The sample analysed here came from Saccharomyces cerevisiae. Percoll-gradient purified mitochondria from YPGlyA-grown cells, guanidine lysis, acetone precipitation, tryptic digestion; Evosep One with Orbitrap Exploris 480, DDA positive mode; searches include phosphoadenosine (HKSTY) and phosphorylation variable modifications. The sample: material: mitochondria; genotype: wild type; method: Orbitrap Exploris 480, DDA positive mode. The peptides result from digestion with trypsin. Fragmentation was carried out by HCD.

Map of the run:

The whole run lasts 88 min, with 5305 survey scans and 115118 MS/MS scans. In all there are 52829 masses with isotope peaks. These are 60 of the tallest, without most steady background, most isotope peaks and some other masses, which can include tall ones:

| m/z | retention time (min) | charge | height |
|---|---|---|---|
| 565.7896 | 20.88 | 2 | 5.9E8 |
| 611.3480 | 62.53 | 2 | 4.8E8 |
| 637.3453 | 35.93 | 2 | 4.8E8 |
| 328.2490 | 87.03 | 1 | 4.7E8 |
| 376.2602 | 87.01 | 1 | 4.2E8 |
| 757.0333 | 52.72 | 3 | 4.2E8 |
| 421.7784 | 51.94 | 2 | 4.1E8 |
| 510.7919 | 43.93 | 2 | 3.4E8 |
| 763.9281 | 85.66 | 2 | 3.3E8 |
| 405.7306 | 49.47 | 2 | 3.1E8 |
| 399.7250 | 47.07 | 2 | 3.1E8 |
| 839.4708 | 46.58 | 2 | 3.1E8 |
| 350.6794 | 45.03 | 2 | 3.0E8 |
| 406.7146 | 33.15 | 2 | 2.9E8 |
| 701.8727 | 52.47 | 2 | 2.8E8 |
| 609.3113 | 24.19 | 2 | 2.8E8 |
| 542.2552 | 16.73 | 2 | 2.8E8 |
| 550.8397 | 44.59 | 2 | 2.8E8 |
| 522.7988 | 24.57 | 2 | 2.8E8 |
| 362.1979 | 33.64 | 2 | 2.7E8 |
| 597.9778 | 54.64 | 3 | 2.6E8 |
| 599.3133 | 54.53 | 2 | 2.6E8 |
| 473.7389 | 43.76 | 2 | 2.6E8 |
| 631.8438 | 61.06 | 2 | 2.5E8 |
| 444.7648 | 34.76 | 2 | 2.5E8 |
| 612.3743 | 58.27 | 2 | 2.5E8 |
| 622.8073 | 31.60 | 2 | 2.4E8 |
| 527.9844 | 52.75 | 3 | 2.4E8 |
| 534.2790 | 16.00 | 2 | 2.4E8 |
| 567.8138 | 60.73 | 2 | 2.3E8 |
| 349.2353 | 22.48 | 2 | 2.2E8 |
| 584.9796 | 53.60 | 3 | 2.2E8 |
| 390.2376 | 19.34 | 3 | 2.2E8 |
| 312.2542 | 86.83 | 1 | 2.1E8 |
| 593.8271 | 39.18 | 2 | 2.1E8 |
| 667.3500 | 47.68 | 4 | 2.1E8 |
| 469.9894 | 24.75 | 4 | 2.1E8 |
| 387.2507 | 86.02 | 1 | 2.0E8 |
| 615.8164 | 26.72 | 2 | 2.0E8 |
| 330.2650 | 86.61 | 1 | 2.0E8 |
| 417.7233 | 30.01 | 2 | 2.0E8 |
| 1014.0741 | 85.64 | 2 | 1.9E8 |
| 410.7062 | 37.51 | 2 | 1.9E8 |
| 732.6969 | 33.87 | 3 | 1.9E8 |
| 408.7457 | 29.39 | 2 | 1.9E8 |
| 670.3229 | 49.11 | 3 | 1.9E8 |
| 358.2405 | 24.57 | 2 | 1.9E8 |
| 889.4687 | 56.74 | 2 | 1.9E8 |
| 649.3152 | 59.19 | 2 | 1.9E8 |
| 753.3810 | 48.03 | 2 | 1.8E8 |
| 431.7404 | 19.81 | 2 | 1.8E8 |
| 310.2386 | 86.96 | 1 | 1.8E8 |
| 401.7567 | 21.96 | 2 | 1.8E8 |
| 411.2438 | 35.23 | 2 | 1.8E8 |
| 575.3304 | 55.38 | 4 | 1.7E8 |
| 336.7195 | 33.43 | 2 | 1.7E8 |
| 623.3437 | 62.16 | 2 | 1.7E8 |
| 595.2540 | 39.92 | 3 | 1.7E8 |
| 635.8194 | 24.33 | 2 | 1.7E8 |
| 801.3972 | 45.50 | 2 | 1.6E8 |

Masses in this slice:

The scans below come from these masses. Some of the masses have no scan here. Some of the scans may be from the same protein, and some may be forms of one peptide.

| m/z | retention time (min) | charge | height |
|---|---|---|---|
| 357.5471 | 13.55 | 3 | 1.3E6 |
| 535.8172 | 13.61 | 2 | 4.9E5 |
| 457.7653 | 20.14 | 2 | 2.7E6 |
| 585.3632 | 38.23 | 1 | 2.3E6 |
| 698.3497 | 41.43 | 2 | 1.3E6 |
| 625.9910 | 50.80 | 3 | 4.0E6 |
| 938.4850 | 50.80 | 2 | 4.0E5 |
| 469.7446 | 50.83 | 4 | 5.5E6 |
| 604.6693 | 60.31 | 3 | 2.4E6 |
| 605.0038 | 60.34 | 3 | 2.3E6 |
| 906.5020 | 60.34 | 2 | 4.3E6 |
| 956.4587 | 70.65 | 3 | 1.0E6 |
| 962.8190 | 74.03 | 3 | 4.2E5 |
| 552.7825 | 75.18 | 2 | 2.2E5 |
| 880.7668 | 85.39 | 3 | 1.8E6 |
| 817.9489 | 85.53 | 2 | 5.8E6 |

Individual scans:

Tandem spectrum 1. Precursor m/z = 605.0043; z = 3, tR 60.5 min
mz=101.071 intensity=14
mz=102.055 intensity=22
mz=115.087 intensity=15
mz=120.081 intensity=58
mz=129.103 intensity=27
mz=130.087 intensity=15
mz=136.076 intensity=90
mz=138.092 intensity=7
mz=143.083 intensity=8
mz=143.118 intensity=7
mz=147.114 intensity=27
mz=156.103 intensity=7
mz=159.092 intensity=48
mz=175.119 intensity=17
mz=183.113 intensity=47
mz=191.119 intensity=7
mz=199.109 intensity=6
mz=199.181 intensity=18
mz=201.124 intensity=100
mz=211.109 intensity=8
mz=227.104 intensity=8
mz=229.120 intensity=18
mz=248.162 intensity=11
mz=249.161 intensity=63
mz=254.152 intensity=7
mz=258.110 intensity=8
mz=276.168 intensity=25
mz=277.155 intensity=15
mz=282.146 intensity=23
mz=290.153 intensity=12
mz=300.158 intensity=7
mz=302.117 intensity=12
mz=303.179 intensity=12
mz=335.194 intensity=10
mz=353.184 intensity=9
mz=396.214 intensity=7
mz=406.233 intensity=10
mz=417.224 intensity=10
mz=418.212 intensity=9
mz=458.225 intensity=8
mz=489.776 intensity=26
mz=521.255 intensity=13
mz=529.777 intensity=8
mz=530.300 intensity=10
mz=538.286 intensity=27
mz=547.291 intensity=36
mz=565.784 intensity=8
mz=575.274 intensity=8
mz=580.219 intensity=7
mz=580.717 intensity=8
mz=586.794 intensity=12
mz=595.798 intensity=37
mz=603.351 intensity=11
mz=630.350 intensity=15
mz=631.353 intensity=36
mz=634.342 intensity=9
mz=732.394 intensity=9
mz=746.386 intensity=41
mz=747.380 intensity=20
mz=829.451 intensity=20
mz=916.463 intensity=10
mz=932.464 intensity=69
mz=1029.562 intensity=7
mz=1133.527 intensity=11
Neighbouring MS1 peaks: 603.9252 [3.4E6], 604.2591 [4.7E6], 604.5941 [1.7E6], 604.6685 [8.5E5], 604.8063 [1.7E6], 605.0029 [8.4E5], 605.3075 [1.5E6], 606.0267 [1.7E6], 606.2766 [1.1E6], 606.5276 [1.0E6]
Labelled peaks: y1 (175.119), y2 (276.168), y5 (603.351), y6 (732.394), y7 (829.451), y9 (1029.562), b2 (143.083), a2 (115.087), imm(E) (102.055)
Putative peptide: AASLANAAILSPEVIDTR selected as M+1
Match probability: 0.85
Protein: Cytochrome c oxidase assembly protein COX11, mitochondrial (COX11, P19516)

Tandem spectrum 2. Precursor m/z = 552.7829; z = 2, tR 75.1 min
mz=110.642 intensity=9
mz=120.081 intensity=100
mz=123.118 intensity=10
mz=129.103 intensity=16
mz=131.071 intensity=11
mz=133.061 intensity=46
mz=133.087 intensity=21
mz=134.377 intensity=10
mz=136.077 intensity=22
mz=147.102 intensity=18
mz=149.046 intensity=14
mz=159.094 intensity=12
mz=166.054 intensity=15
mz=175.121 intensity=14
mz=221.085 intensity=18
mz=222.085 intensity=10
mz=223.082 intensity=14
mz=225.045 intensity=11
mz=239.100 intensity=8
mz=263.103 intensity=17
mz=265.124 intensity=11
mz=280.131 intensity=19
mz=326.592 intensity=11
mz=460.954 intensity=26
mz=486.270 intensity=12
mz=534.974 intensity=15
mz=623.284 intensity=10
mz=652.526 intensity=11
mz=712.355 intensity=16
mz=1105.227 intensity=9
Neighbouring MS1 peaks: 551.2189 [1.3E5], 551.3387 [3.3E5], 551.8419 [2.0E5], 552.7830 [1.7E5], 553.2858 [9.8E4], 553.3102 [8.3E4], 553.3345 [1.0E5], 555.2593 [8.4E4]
Labelled peaks: y1 (133.061), y2 (280.131), b5 (712.355), y2-NH3 (263.103), imm(F) (120.081), imm(Y) (136.077), imm(W) (159.094)
Putative peptide: KWYSFIFN
Match probability: 0.90
Protein: Protein SCO2, mitochondrial (SCO2, P38072)

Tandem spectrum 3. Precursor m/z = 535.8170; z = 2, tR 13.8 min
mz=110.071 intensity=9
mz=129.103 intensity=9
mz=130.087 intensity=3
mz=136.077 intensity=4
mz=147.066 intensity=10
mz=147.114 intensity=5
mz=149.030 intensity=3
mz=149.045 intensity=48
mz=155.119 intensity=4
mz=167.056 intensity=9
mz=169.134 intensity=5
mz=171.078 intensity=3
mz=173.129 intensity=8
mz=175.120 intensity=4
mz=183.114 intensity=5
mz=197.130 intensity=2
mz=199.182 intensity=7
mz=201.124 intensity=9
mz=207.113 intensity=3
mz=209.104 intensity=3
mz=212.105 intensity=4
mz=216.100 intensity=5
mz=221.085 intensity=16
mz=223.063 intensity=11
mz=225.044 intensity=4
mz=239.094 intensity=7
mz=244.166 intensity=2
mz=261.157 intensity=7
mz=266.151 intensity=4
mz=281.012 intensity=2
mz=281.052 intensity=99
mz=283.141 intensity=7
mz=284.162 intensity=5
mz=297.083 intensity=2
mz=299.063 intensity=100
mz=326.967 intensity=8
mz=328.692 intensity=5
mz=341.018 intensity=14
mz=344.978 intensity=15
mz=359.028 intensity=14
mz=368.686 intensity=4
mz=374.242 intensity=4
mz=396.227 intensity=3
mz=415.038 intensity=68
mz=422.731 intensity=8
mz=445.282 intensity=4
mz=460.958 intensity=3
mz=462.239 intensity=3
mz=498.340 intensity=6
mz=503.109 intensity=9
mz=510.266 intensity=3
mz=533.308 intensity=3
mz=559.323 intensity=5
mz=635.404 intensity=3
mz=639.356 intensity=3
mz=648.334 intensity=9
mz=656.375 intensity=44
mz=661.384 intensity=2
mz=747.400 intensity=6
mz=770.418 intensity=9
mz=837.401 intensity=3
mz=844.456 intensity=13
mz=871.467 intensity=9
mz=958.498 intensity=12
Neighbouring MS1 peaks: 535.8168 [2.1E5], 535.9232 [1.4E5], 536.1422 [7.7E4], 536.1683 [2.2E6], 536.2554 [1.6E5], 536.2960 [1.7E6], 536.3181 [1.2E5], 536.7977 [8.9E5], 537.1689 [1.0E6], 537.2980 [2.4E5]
Labelled peaks: y1 (175.120), y4 (533.308), y5 (648.334), y6 (747.400), y7 (844.456), y7++ (422.731), a2 (199.182)
Putative peptide: LIPVDTEKR
Match probability: 0.90
Protein: Cytochrome c oxidase assembly protein COX11, mitochondrial (COX11, P19516)
Apparently also in the isolation window: LSTNPNALNK, 2+, precursor 536.29. Ions: y1 (147.114), b2 (201.124), y2 (261.157), y3 (374.242), y4 (445.282), y5 (559.323), y6 (656.375), y7 (770.418), y8 (871.467), y9 (958.498)

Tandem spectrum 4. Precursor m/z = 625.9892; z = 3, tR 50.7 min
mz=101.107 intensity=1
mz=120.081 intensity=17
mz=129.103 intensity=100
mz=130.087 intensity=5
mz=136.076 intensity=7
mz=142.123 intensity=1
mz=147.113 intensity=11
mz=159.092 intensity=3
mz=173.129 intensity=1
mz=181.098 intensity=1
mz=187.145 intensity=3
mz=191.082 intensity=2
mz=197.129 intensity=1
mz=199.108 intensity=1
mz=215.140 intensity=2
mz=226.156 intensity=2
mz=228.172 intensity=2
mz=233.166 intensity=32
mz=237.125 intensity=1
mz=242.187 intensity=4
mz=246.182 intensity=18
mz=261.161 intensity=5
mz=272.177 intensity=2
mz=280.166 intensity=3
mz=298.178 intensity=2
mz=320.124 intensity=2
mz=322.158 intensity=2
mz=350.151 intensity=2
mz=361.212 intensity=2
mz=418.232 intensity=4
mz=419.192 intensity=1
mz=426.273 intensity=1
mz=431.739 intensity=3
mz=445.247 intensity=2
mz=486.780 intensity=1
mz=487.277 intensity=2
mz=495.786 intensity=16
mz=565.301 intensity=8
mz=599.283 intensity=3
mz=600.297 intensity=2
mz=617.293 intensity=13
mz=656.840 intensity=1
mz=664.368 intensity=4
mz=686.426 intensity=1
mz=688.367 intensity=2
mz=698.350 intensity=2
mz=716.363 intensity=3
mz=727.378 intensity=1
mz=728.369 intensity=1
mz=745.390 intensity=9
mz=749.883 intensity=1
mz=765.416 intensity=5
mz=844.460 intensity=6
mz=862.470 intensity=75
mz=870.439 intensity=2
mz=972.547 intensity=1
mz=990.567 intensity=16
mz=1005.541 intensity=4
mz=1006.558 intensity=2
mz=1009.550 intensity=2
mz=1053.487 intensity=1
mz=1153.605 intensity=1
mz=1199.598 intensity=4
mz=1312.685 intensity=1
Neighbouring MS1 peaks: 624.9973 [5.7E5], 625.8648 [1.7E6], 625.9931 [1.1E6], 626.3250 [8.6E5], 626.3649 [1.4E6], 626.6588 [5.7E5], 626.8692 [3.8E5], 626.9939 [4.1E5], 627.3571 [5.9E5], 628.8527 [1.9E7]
Labelled peaks: y1 (147.113), y7 (870.439), y10 (1199.598), y10++ (600.297), y11 (1312.685), y11++ (656.840), y12++ (749.883), b2 (215.140), y1-H2O (129.103), y1-NH3 (130.087), y2-H2O (242.187), b2-H2O (197.129), a2 (187.145), imm(K) (101.107), imm(Y) (136.076), imm(W) (159.092)
Putative peptide: LTYWISELDDKDHIK
Match probability: 0.90
Protein: Protein SCO2, mitochondrial (SCO2, P38072)

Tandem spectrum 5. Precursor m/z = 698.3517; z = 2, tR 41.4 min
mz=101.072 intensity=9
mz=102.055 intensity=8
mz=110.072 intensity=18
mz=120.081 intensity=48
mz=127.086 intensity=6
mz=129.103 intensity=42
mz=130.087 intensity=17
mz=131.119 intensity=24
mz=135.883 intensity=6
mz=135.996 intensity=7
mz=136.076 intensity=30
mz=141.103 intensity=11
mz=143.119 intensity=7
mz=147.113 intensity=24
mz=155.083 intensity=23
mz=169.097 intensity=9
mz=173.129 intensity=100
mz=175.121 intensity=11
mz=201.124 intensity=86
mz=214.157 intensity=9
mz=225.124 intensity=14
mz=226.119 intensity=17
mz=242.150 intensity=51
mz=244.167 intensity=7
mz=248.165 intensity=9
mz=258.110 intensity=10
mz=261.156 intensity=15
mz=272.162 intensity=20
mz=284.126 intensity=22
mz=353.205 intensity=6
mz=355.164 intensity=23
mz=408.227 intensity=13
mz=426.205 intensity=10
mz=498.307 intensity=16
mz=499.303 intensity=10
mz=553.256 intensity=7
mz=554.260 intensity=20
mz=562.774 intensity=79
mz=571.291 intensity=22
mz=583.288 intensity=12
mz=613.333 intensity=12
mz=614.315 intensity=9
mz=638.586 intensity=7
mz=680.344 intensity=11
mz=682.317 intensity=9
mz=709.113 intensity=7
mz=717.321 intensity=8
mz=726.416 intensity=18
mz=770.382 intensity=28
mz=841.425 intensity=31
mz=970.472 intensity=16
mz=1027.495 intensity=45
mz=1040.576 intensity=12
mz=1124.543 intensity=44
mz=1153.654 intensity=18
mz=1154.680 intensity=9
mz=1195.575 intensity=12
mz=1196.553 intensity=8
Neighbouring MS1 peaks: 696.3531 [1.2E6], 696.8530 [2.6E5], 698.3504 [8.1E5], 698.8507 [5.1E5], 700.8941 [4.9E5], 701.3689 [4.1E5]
Labelled peaks: y1 (147.113), y2 (261.156), y3 (408.227), y4 (571.291), y6 (770.382), y7 (841.425), y8 (970.472), y9 (1027.495), y10 (1124.543), y10++ (562.774), y11 (1195.575), b2 (201.124), b3 (272.162), y1-H2O (129.103), y1-NH3 (130.087), y4-NH3 (554.260), y5-NH3 (682.317), a2 (173.129), a3 (244.167), PG-CO internal (127.086), AP-CO internal (141.103), PG internal (155.083), AP internal (169.097), APG internal (226.119), GEA internal (258.110), PGE internal (284.126), APGE internal (355.164), imm(Q) (101.072), imm(E) (102.055), imm(F) (120.081), imm(Y) (136.076)
Putative peptide: SIAPGEAAQYFNK
Match probability: 0.99
Protein: Cytochrome c oxidase assembly protein COX11, mitochondrial (COX11, P19516)

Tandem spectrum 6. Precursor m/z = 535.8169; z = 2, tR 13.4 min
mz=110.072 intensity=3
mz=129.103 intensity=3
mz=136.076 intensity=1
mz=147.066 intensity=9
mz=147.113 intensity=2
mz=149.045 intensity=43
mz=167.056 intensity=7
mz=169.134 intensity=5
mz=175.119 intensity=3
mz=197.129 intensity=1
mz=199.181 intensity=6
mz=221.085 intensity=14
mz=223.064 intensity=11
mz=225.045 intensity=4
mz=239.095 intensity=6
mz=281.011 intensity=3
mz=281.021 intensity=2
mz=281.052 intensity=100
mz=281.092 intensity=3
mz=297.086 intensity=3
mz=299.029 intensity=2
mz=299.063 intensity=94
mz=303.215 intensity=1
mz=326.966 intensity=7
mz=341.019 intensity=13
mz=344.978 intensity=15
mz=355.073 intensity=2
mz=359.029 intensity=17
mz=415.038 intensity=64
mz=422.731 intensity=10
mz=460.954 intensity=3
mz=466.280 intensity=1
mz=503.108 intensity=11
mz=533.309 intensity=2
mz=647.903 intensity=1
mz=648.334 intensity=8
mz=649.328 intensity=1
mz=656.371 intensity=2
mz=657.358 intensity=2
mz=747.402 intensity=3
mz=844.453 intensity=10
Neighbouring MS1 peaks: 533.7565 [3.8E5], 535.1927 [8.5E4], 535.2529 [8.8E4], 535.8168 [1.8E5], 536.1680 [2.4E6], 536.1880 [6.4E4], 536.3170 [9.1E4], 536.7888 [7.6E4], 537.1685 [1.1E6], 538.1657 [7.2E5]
The same precursor as scan 3 and at about the same time. Recurring here: that scan's y1, y4, y5, y6, y7 and y7++.
Labelled peaks: y1 (175.119), y2 (303.215), y4 (533.309), y5 (648.334), y6 (747.402), y7 (844.453), y7++ (422.731), a2 (199.181)
Putative peptide: LIPVDTEKR
Match probability: 0.90
Protein: Cytochrome c oxidase assembly protein COX11, mitochondrial (COX11, P19516)

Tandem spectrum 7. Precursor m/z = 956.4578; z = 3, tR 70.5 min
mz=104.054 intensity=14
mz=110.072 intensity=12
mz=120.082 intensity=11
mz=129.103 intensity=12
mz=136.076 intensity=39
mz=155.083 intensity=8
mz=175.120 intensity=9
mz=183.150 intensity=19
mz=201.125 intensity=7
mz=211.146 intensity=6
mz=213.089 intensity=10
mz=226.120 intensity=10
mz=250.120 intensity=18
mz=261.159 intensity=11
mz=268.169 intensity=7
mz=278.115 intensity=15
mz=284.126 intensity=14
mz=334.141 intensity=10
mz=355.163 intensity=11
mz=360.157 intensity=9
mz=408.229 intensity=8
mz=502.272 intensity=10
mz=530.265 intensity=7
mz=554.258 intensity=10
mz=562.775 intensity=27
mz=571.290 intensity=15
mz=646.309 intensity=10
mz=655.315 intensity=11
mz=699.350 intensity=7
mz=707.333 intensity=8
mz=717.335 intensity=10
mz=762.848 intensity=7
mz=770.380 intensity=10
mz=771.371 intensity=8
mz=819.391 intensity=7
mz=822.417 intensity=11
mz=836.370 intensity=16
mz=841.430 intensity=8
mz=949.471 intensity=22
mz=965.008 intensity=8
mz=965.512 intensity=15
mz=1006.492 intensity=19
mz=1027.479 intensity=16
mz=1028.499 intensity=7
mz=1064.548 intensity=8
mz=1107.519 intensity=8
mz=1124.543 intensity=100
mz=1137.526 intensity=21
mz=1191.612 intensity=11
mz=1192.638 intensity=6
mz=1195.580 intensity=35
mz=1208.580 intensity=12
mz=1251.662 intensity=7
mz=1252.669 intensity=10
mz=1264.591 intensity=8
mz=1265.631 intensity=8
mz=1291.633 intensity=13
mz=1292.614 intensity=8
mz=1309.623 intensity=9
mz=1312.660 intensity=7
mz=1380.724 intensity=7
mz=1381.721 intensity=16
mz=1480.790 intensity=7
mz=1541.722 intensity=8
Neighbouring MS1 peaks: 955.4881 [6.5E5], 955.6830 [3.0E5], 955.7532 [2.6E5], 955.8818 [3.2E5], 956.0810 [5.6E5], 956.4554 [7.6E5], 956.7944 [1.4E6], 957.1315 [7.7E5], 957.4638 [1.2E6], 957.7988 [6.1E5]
Against scan 5, the neutral mass is about 1471.66 Da heavier. Shared peaks include that scan's y3, y4, y6, y7, y9, y10, y10++ and y11.
Labelled peaks: y2 (261.159), y3 (408.229), y4 (571.290), y5 (699.350), y6 (770.380), y7 (841.430), y9 (1027.479), y10 (1124.543), y10++ (562.775), y11 (1195.580), b2 (278.115), b7 (836.370), b8 (949.471), b9 (1006.492), b10 (1137.526), b11 (1208.580), b12 (1309.623), b12++ (655.315), y1-H2O (129.103), y4-NH3 (554.258), y10-NH3 (1107.519), y12-NH3 (1291.633), y14-NH3++ (771.371), y20-NH3++ (1064.548), b12-NH3 (1292.614), b12-H2O++ (646.309), b14-H2O (1541.722), a2 (250.120), PG internal (155.083), SI internal (201.125), APG internal (226.120), PGE internal (284.126), APGE internal (355.163), imm(M) (104.054), imm(F) (120.082), imm(Y) (136.076)
Putative peptide: NYSDKDIIGMATYSIAPGEAAQYFNK
Match probability: 0.99
Protein: Cytochrome c oxidase assembly protein COX11, mitochondrial (COX11, P19516)

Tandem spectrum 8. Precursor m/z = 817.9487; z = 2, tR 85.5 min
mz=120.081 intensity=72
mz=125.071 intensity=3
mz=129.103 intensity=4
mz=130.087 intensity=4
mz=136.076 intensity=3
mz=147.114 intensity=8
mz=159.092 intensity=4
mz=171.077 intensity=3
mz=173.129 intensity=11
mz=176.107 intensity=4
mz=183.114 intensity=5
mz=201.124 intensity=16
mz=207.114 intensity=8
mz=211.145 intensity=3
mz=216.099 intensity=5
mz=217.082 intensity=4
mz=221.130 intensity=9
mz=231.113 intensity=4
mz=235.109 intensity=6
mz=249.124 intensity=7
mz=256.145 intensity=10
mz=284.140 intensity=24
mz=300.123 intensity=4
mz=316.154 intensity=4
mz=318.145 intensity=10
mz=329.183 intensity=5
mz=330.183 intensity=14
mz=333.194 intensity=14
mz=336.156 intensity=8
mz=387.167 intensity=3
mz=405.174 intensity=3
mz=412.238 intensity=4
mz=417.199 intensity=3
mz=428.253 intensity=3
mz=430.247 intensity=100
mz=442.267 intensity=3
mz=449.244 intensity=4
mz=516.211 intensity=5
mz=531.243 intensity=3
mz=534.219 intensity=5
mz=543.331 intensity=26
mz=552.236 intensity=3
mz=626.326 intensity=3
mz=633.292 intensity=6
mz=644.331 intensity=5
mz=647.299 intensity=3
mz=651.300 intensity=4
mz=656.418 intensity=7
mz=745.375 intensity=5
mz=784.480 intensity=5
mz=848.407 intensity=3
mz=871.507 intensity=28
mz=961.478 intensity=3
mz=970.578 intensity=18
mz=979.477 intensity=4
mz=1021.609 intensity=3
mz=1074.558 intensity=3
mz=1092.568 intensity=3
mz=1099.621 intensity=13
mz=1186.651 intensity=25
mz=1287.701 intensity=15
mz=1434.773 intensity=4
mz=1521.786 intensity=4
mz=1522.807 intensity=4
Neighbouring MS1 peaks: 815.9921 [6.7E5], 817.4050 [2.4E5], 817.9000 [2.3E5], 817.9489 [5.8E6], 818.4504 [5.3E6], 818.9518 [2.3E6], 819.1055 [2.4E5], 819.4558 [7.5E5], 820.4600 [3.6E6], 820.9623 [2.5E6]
Labelled peaks: y1 (147.114), y2 (333.194), y3 (430.247), y4 (543.331), y5 (656.418), y6 (784.480), y7 (871.507), y8 (970.578), y9 (1099.621), y10 (1186.651), y11 (1287.701), y12 (1434.773), b2 (201.124), b4 (449.244), b9 (979.477), b10 (1092.568), y1-H2O (129.103), y1-NH3 (130.087), y3-H2O (412.238), b2-H2O (183.114), b3-H2O (330.183), b10-H2O (1074.558), a2 (173.129), SF-CO internal (207.114), LP internal (211.145), SQ internal (216.099), SE internal (217.082), FT-CO internal (221.130), FT-H2O internal (231.113), SF internal (235.109), FT internal (249.124), PW-CO internal (256.145), PW internal (284.140), SEV internal (316.154), SFT-H2O internal (318.145), SQI internal (329.183), SFT internal (336.156), TSEV internal (417.199), VSQI internal (428.253), SQIL internal (442.267), imm(F) (120.081), imm(W) (159.092)
Putative peptide: ISFTSEVSQILPWK
Match probability: 0.99
Protein: Cytochrome c oxidase assembly protein COX11, mitochondrial (COX11, P19516)

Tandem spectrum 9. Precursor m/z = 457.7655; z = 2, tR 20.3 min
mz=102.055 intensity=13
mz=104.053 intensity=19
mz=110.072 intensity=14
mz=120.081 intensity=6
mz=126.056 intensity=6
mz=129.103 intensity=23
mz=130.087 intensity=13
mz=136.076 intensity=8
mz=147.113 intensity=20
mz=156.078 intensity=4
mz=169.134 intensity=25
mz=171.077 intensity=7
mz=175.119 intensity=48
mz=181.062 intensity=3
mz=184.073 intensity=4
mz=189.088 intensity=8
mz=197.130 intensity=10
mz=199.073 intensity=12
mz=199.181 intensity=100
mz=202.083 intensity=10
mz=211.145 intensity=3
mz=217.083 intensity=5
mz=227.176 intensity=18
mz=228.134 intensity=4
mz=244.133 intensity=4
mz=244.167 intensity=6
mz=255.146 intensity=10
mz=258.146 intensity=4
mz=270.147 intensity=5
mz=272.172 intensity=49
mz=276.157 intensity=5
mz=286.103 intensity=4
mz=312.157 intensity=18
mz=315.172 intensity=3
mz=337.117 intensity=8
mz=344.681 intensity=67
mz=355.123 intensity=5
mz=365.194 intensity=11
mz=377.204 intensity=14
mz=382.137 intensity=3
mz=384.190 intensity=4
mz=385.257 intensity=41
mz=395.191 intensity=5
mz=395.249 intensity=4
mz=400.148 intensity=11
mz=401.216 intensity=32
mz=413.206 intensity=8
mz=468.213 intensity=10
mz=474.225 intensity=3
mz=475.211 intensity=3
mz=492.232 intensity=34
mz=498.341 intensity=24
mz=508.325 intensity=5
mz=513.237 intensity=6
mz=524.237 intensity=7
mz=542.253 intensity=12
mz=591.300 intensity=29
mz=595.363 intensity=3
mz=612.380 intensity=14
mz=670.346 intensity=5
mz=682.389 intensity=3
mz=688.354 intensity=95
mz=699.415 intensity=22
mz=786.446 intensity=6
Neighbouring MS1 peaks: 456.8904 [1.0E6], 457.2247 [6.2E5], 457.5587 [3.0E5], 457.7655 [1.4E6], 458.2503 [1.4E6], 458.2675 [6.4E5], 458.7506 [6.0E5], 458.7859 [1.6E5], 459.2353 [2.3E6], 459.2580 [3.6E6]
Against scan 6, this peptide measures about 156.10 Da lighter. Shifted by that mass: that scan's y2 to 147.113 (y1 here), y4 to 377.204 (y3 here), y5 to 492.232 (y4 here), y6 to 591.300 (y5 here), y7 to 688.354 (y6 here).
Labelled peaks: y1 (147.113), y2 (276.157), y3 (377.204), y4 (492.232), y5 (591.300), y6 (688.354), y6++ (344.681), b2 (227.176), y1-H2O (129.103), y1-NH3 (130.087), y2-H2O (258.146), y4-H2O (474.225), y6-H2O (670.346), a2 (199.181), PV-CO internal (169.134), PV internal (197.130), IP internal (211.145), PVD internal (312.157), PVDT internal (413.206), imm(E) (102.055)
Putative peptide: LIPVDTEK
Match probability: 0.99
Protein: Cytochrome c oxidase assembly protein COX11, mitochondrial (COX11, P19516)
Apparently also in the isolation window: ESSNILPR, 2+, precursor 458.25. Ions: y1 (175.119), b2 (217.083), y2 (272.172), y3 (385.257), y4 (498.341), y6 (699.415), y7 (786.446)

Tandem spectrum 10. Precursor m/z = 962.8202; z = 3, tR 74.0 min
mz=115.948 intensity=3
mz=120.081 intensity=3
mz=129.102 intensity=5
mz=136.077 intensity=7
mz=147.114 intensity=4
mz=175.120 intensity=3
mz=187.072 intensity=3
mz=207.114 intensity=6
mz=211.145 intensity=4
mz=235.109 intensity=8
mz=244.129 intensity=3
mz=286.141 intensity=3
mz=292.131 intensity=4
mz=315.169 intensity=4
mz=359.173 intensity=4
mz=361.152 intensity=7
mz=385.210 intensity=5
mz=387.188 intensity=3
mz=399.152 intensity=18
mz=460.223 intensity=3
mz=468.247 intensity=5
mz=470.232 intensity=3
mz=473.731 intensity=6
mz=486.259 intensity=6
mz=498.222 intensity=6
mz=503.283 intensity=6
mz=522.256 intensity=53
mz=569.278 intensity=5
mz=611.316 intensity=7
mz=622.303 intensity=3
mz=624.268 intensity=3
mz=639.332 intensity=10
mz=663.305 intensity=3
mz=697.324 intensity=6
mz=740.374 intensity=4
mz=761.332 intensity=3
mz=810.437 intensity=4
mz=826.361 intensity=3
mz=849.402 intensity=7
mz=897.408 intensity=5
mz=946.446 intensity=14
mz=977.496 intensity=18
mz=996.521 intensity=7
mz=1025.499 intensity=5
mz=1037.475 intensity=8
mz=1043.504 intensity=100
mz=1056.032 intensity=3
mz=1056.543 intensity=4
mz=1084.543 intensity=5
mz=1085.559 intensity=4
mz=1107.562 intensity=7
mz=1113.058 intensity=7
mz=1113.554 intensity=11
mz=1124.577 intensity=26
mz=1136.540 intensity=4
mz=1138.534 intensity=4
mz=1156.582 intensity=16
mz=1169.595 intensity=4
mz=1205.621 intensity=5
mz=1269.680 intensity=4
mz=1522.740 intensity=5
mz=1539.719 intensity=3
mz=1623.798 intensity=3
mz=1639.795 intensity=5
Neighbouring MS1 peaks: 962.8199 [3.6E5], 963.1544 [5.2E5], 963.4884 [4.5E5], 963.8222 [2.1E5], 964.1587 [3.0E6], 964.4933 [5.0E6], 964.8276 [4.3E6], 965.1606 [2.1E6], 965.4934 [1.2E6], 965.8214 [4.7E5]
Labelled peaks: y1 (147.114), y4 (503.283), y8 (977.496), y14 (1639.795), y18++ (1056.032), y19++ (1084.543), y20++ (1113.058), y21++ (1169.595), b2 (235.109), b3 (292.131), y1-H2O (129.102), y4-NH3 (486.259), b4-H2O (361.152), b5-H2O (460.223), a2 (207.114), imm(F) (120.081), imm(Y) (136.077), y18++ 13C (1056.543), y20++ 13C (1113.554)
Putative peptide: AYGSVALGGPFNLTDFNGKPFTEENLK
Match probability: 0.90
Protein: Protein SCO2, mitochondrial (SCO2, P38072)

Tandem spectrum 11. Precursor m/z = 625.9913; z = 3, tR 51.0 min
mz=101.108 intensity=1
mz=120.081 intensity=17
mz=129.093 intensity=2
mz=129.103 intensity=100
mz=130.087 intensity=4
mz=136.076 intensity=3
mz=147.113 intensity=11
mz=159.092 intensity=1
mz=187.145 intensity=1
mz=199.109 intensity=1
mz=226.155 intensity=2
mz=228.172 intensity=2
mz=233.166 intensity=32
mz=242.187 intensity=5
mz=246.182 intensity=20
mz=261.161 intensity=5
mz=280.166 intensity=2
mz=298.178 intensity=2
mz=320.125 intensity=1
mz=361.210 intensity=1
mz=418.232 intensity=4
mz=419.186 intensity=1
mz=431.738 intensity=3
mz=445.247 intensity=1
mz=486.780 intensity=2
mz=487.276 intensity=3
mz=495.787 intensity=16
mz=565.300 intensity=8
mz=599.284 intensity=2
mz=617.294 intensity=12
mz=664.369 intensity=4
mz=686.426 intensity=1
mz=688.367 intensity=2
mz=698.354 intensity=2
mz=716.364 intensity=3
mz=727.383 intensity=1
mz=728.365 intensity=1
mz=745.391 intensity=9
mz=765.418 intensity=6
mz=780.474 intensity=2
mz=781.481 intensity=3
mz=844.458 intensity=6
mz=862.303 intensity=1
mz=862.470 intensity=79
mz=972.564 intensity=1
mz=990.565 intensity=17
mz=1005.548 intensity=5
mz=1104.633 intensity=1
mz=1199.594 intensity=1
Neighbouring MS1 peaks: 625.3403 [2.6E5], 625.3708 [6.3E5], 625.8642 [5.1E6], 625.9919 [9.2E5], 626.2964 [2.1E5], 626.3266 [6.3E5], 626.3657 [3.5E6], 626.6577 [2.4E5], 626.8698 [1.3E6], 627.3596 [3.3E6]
Labelled peaks: y1 (147.113), y10 (1199.594), y1-H2O (129.103), y1-NH3 (130.087), y2-H2O (242.187), a2 (187.145), imm(K) (101.108), imm(Y) (136.076), imm(W) (159.092)
Putative peptide: LTYWISELDDKDHIK
Match probability: 0.60
Protein: Protein SCO2, mitochondrial (SCO2, P38072), if the peptide is right

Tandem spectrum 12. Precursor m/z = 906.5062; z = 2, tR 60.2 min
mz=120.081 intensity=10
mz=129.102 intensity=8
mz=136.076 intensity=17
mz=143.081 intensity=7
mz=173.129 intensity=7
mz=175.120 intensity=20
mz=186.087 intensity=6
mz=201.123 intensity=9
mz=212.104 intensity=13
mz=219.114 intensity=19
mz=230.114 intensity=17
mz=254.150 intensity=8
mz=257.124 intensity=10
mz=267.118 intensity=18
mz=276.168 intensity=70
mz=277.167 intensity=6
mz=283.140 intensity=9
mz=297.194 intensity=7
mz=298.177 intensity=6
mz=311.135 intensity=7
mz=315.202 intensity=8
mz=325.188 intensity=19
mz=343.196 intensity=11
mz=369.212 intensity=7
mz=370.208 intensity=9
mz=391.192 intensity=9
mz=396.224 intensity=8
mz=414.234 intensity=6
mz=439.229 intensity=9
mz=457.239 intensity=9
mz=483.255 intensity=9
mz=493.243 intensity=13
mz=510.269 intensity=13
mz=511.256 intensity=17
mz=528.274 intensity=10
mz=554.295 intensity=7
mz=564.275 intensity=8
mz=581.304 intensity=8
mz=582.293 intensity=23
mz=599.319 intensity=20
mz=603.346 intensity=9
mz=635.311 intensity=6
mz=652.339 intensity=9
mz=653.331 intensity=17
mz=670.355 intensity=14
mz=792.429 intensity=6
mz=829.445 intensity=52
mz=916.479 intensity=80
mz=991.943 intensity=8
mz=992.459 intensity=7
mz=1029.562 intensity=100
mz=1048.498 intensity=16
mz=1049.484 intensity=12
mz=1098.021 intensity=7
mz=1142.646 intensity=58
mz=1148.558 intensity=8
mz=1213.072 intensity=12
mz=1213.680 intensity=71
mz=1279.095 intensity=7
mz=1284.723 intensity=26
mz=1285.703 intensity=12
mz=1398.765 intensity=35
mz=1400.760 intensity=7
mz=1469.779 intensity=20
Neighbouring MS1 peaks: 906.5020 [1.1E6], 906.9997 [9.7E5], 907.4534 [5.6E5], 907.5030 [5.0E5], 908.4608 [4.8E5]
Labelled peaks: y1 (175.120), y2 (276.168), y3 (391.192), y5 (603.346), y7 (829.445), y8 (916.479), y9 (1029.562), y10 (1142.646), y11 (1213.680), y12 (1284.723), y13 (1398.765), y14 (1469.779), b2 (143.081), b3 (230.114), b4 (343.196), b5 (414.234), b6 (528.274), b7 (599.319), b8 (670.355), b3-H2O (212.104), b4-H2O (325.188), b5-H2O (396.224), b6-H2O (510.269), b6-NH3 (511.256), b7-H2O (581.304), b7-NH3 (582.293), b8-H2O (652.339), b8-NH3 (653.331), a4 (315.202), SL-CO internal (173.129), AN internal (186.087), SL internal (201.123), ANA internal (257.124), LSP internal (298.177), LANA internal (370.208)
Putative peptide: AASLANAAILSPEVIDTR
Match probability: 0.90
Protein: Cytochrome c oxidase assembly protein COX11, mitochondrial (COX11, P19516)

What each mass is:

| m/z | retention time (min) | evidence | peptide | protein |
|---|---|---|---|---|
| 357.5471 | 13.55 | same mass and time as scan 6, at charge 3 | LIPVDTEKR | COX11 |
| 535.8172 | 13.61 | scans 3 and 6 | LIPVDTEKR | COX11 |
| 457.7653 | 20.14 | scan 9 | LIPVDTEK | COX11 |
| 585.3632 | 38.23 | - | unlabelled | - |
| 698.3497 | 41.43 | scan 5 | SIAPGEAAQYFNK | COX11 |
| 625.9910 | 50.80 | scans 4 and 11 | LTYWISELDDKDHIK | SCO2 |
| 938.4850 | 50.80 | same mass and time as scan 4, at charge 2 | LTYWISELDDKDHIK | SCO2 |
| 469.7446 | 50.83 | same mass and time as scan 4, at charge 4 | LTYWISELDDKDHIK | SCO2 |
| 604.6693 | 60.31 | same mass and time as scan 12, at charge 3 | AASLANAAILSPEVIDTR | COX11 |
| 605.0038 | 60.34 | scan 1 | AASLANAAILSPEVIDTR selected as M+1 | COX11 |
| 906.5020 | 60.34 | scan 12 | AASLANAAILSPEVIDTR | COX11 |
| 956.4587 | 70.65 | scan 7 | NYSDKDIIGMATYSIAPGEAAQYFNK | COX11 |
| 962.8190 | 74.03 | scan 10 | AYGSVALGGPFNLTDFNGKPFTEENLK | SCO2 |
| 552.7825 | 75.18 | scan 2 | KWYSFIFN | SCO2 |
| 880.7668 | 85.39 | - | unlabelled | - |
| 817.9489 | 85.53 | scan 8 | ISFTSEVSQILPWK | COX11 |

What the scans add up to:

- Scans 1, 3, 5, 6, 7, 8, 9 and 12: 6 peptides of Cytochrome c oxidase assembly protein COX11, mitochondrial (COX11, P19516). These scans cover residues 132-140, 143-156, 180-205 and 278-295 of its 300 residues.
- Scans 2, 4 and 10: 3 peptides of Protein SCO2, mitochondrial (SCO2, P38072). These scans cover residues 115-141, 165-179 and 294-301 of its 301 residues. Scan 11 may belong here too.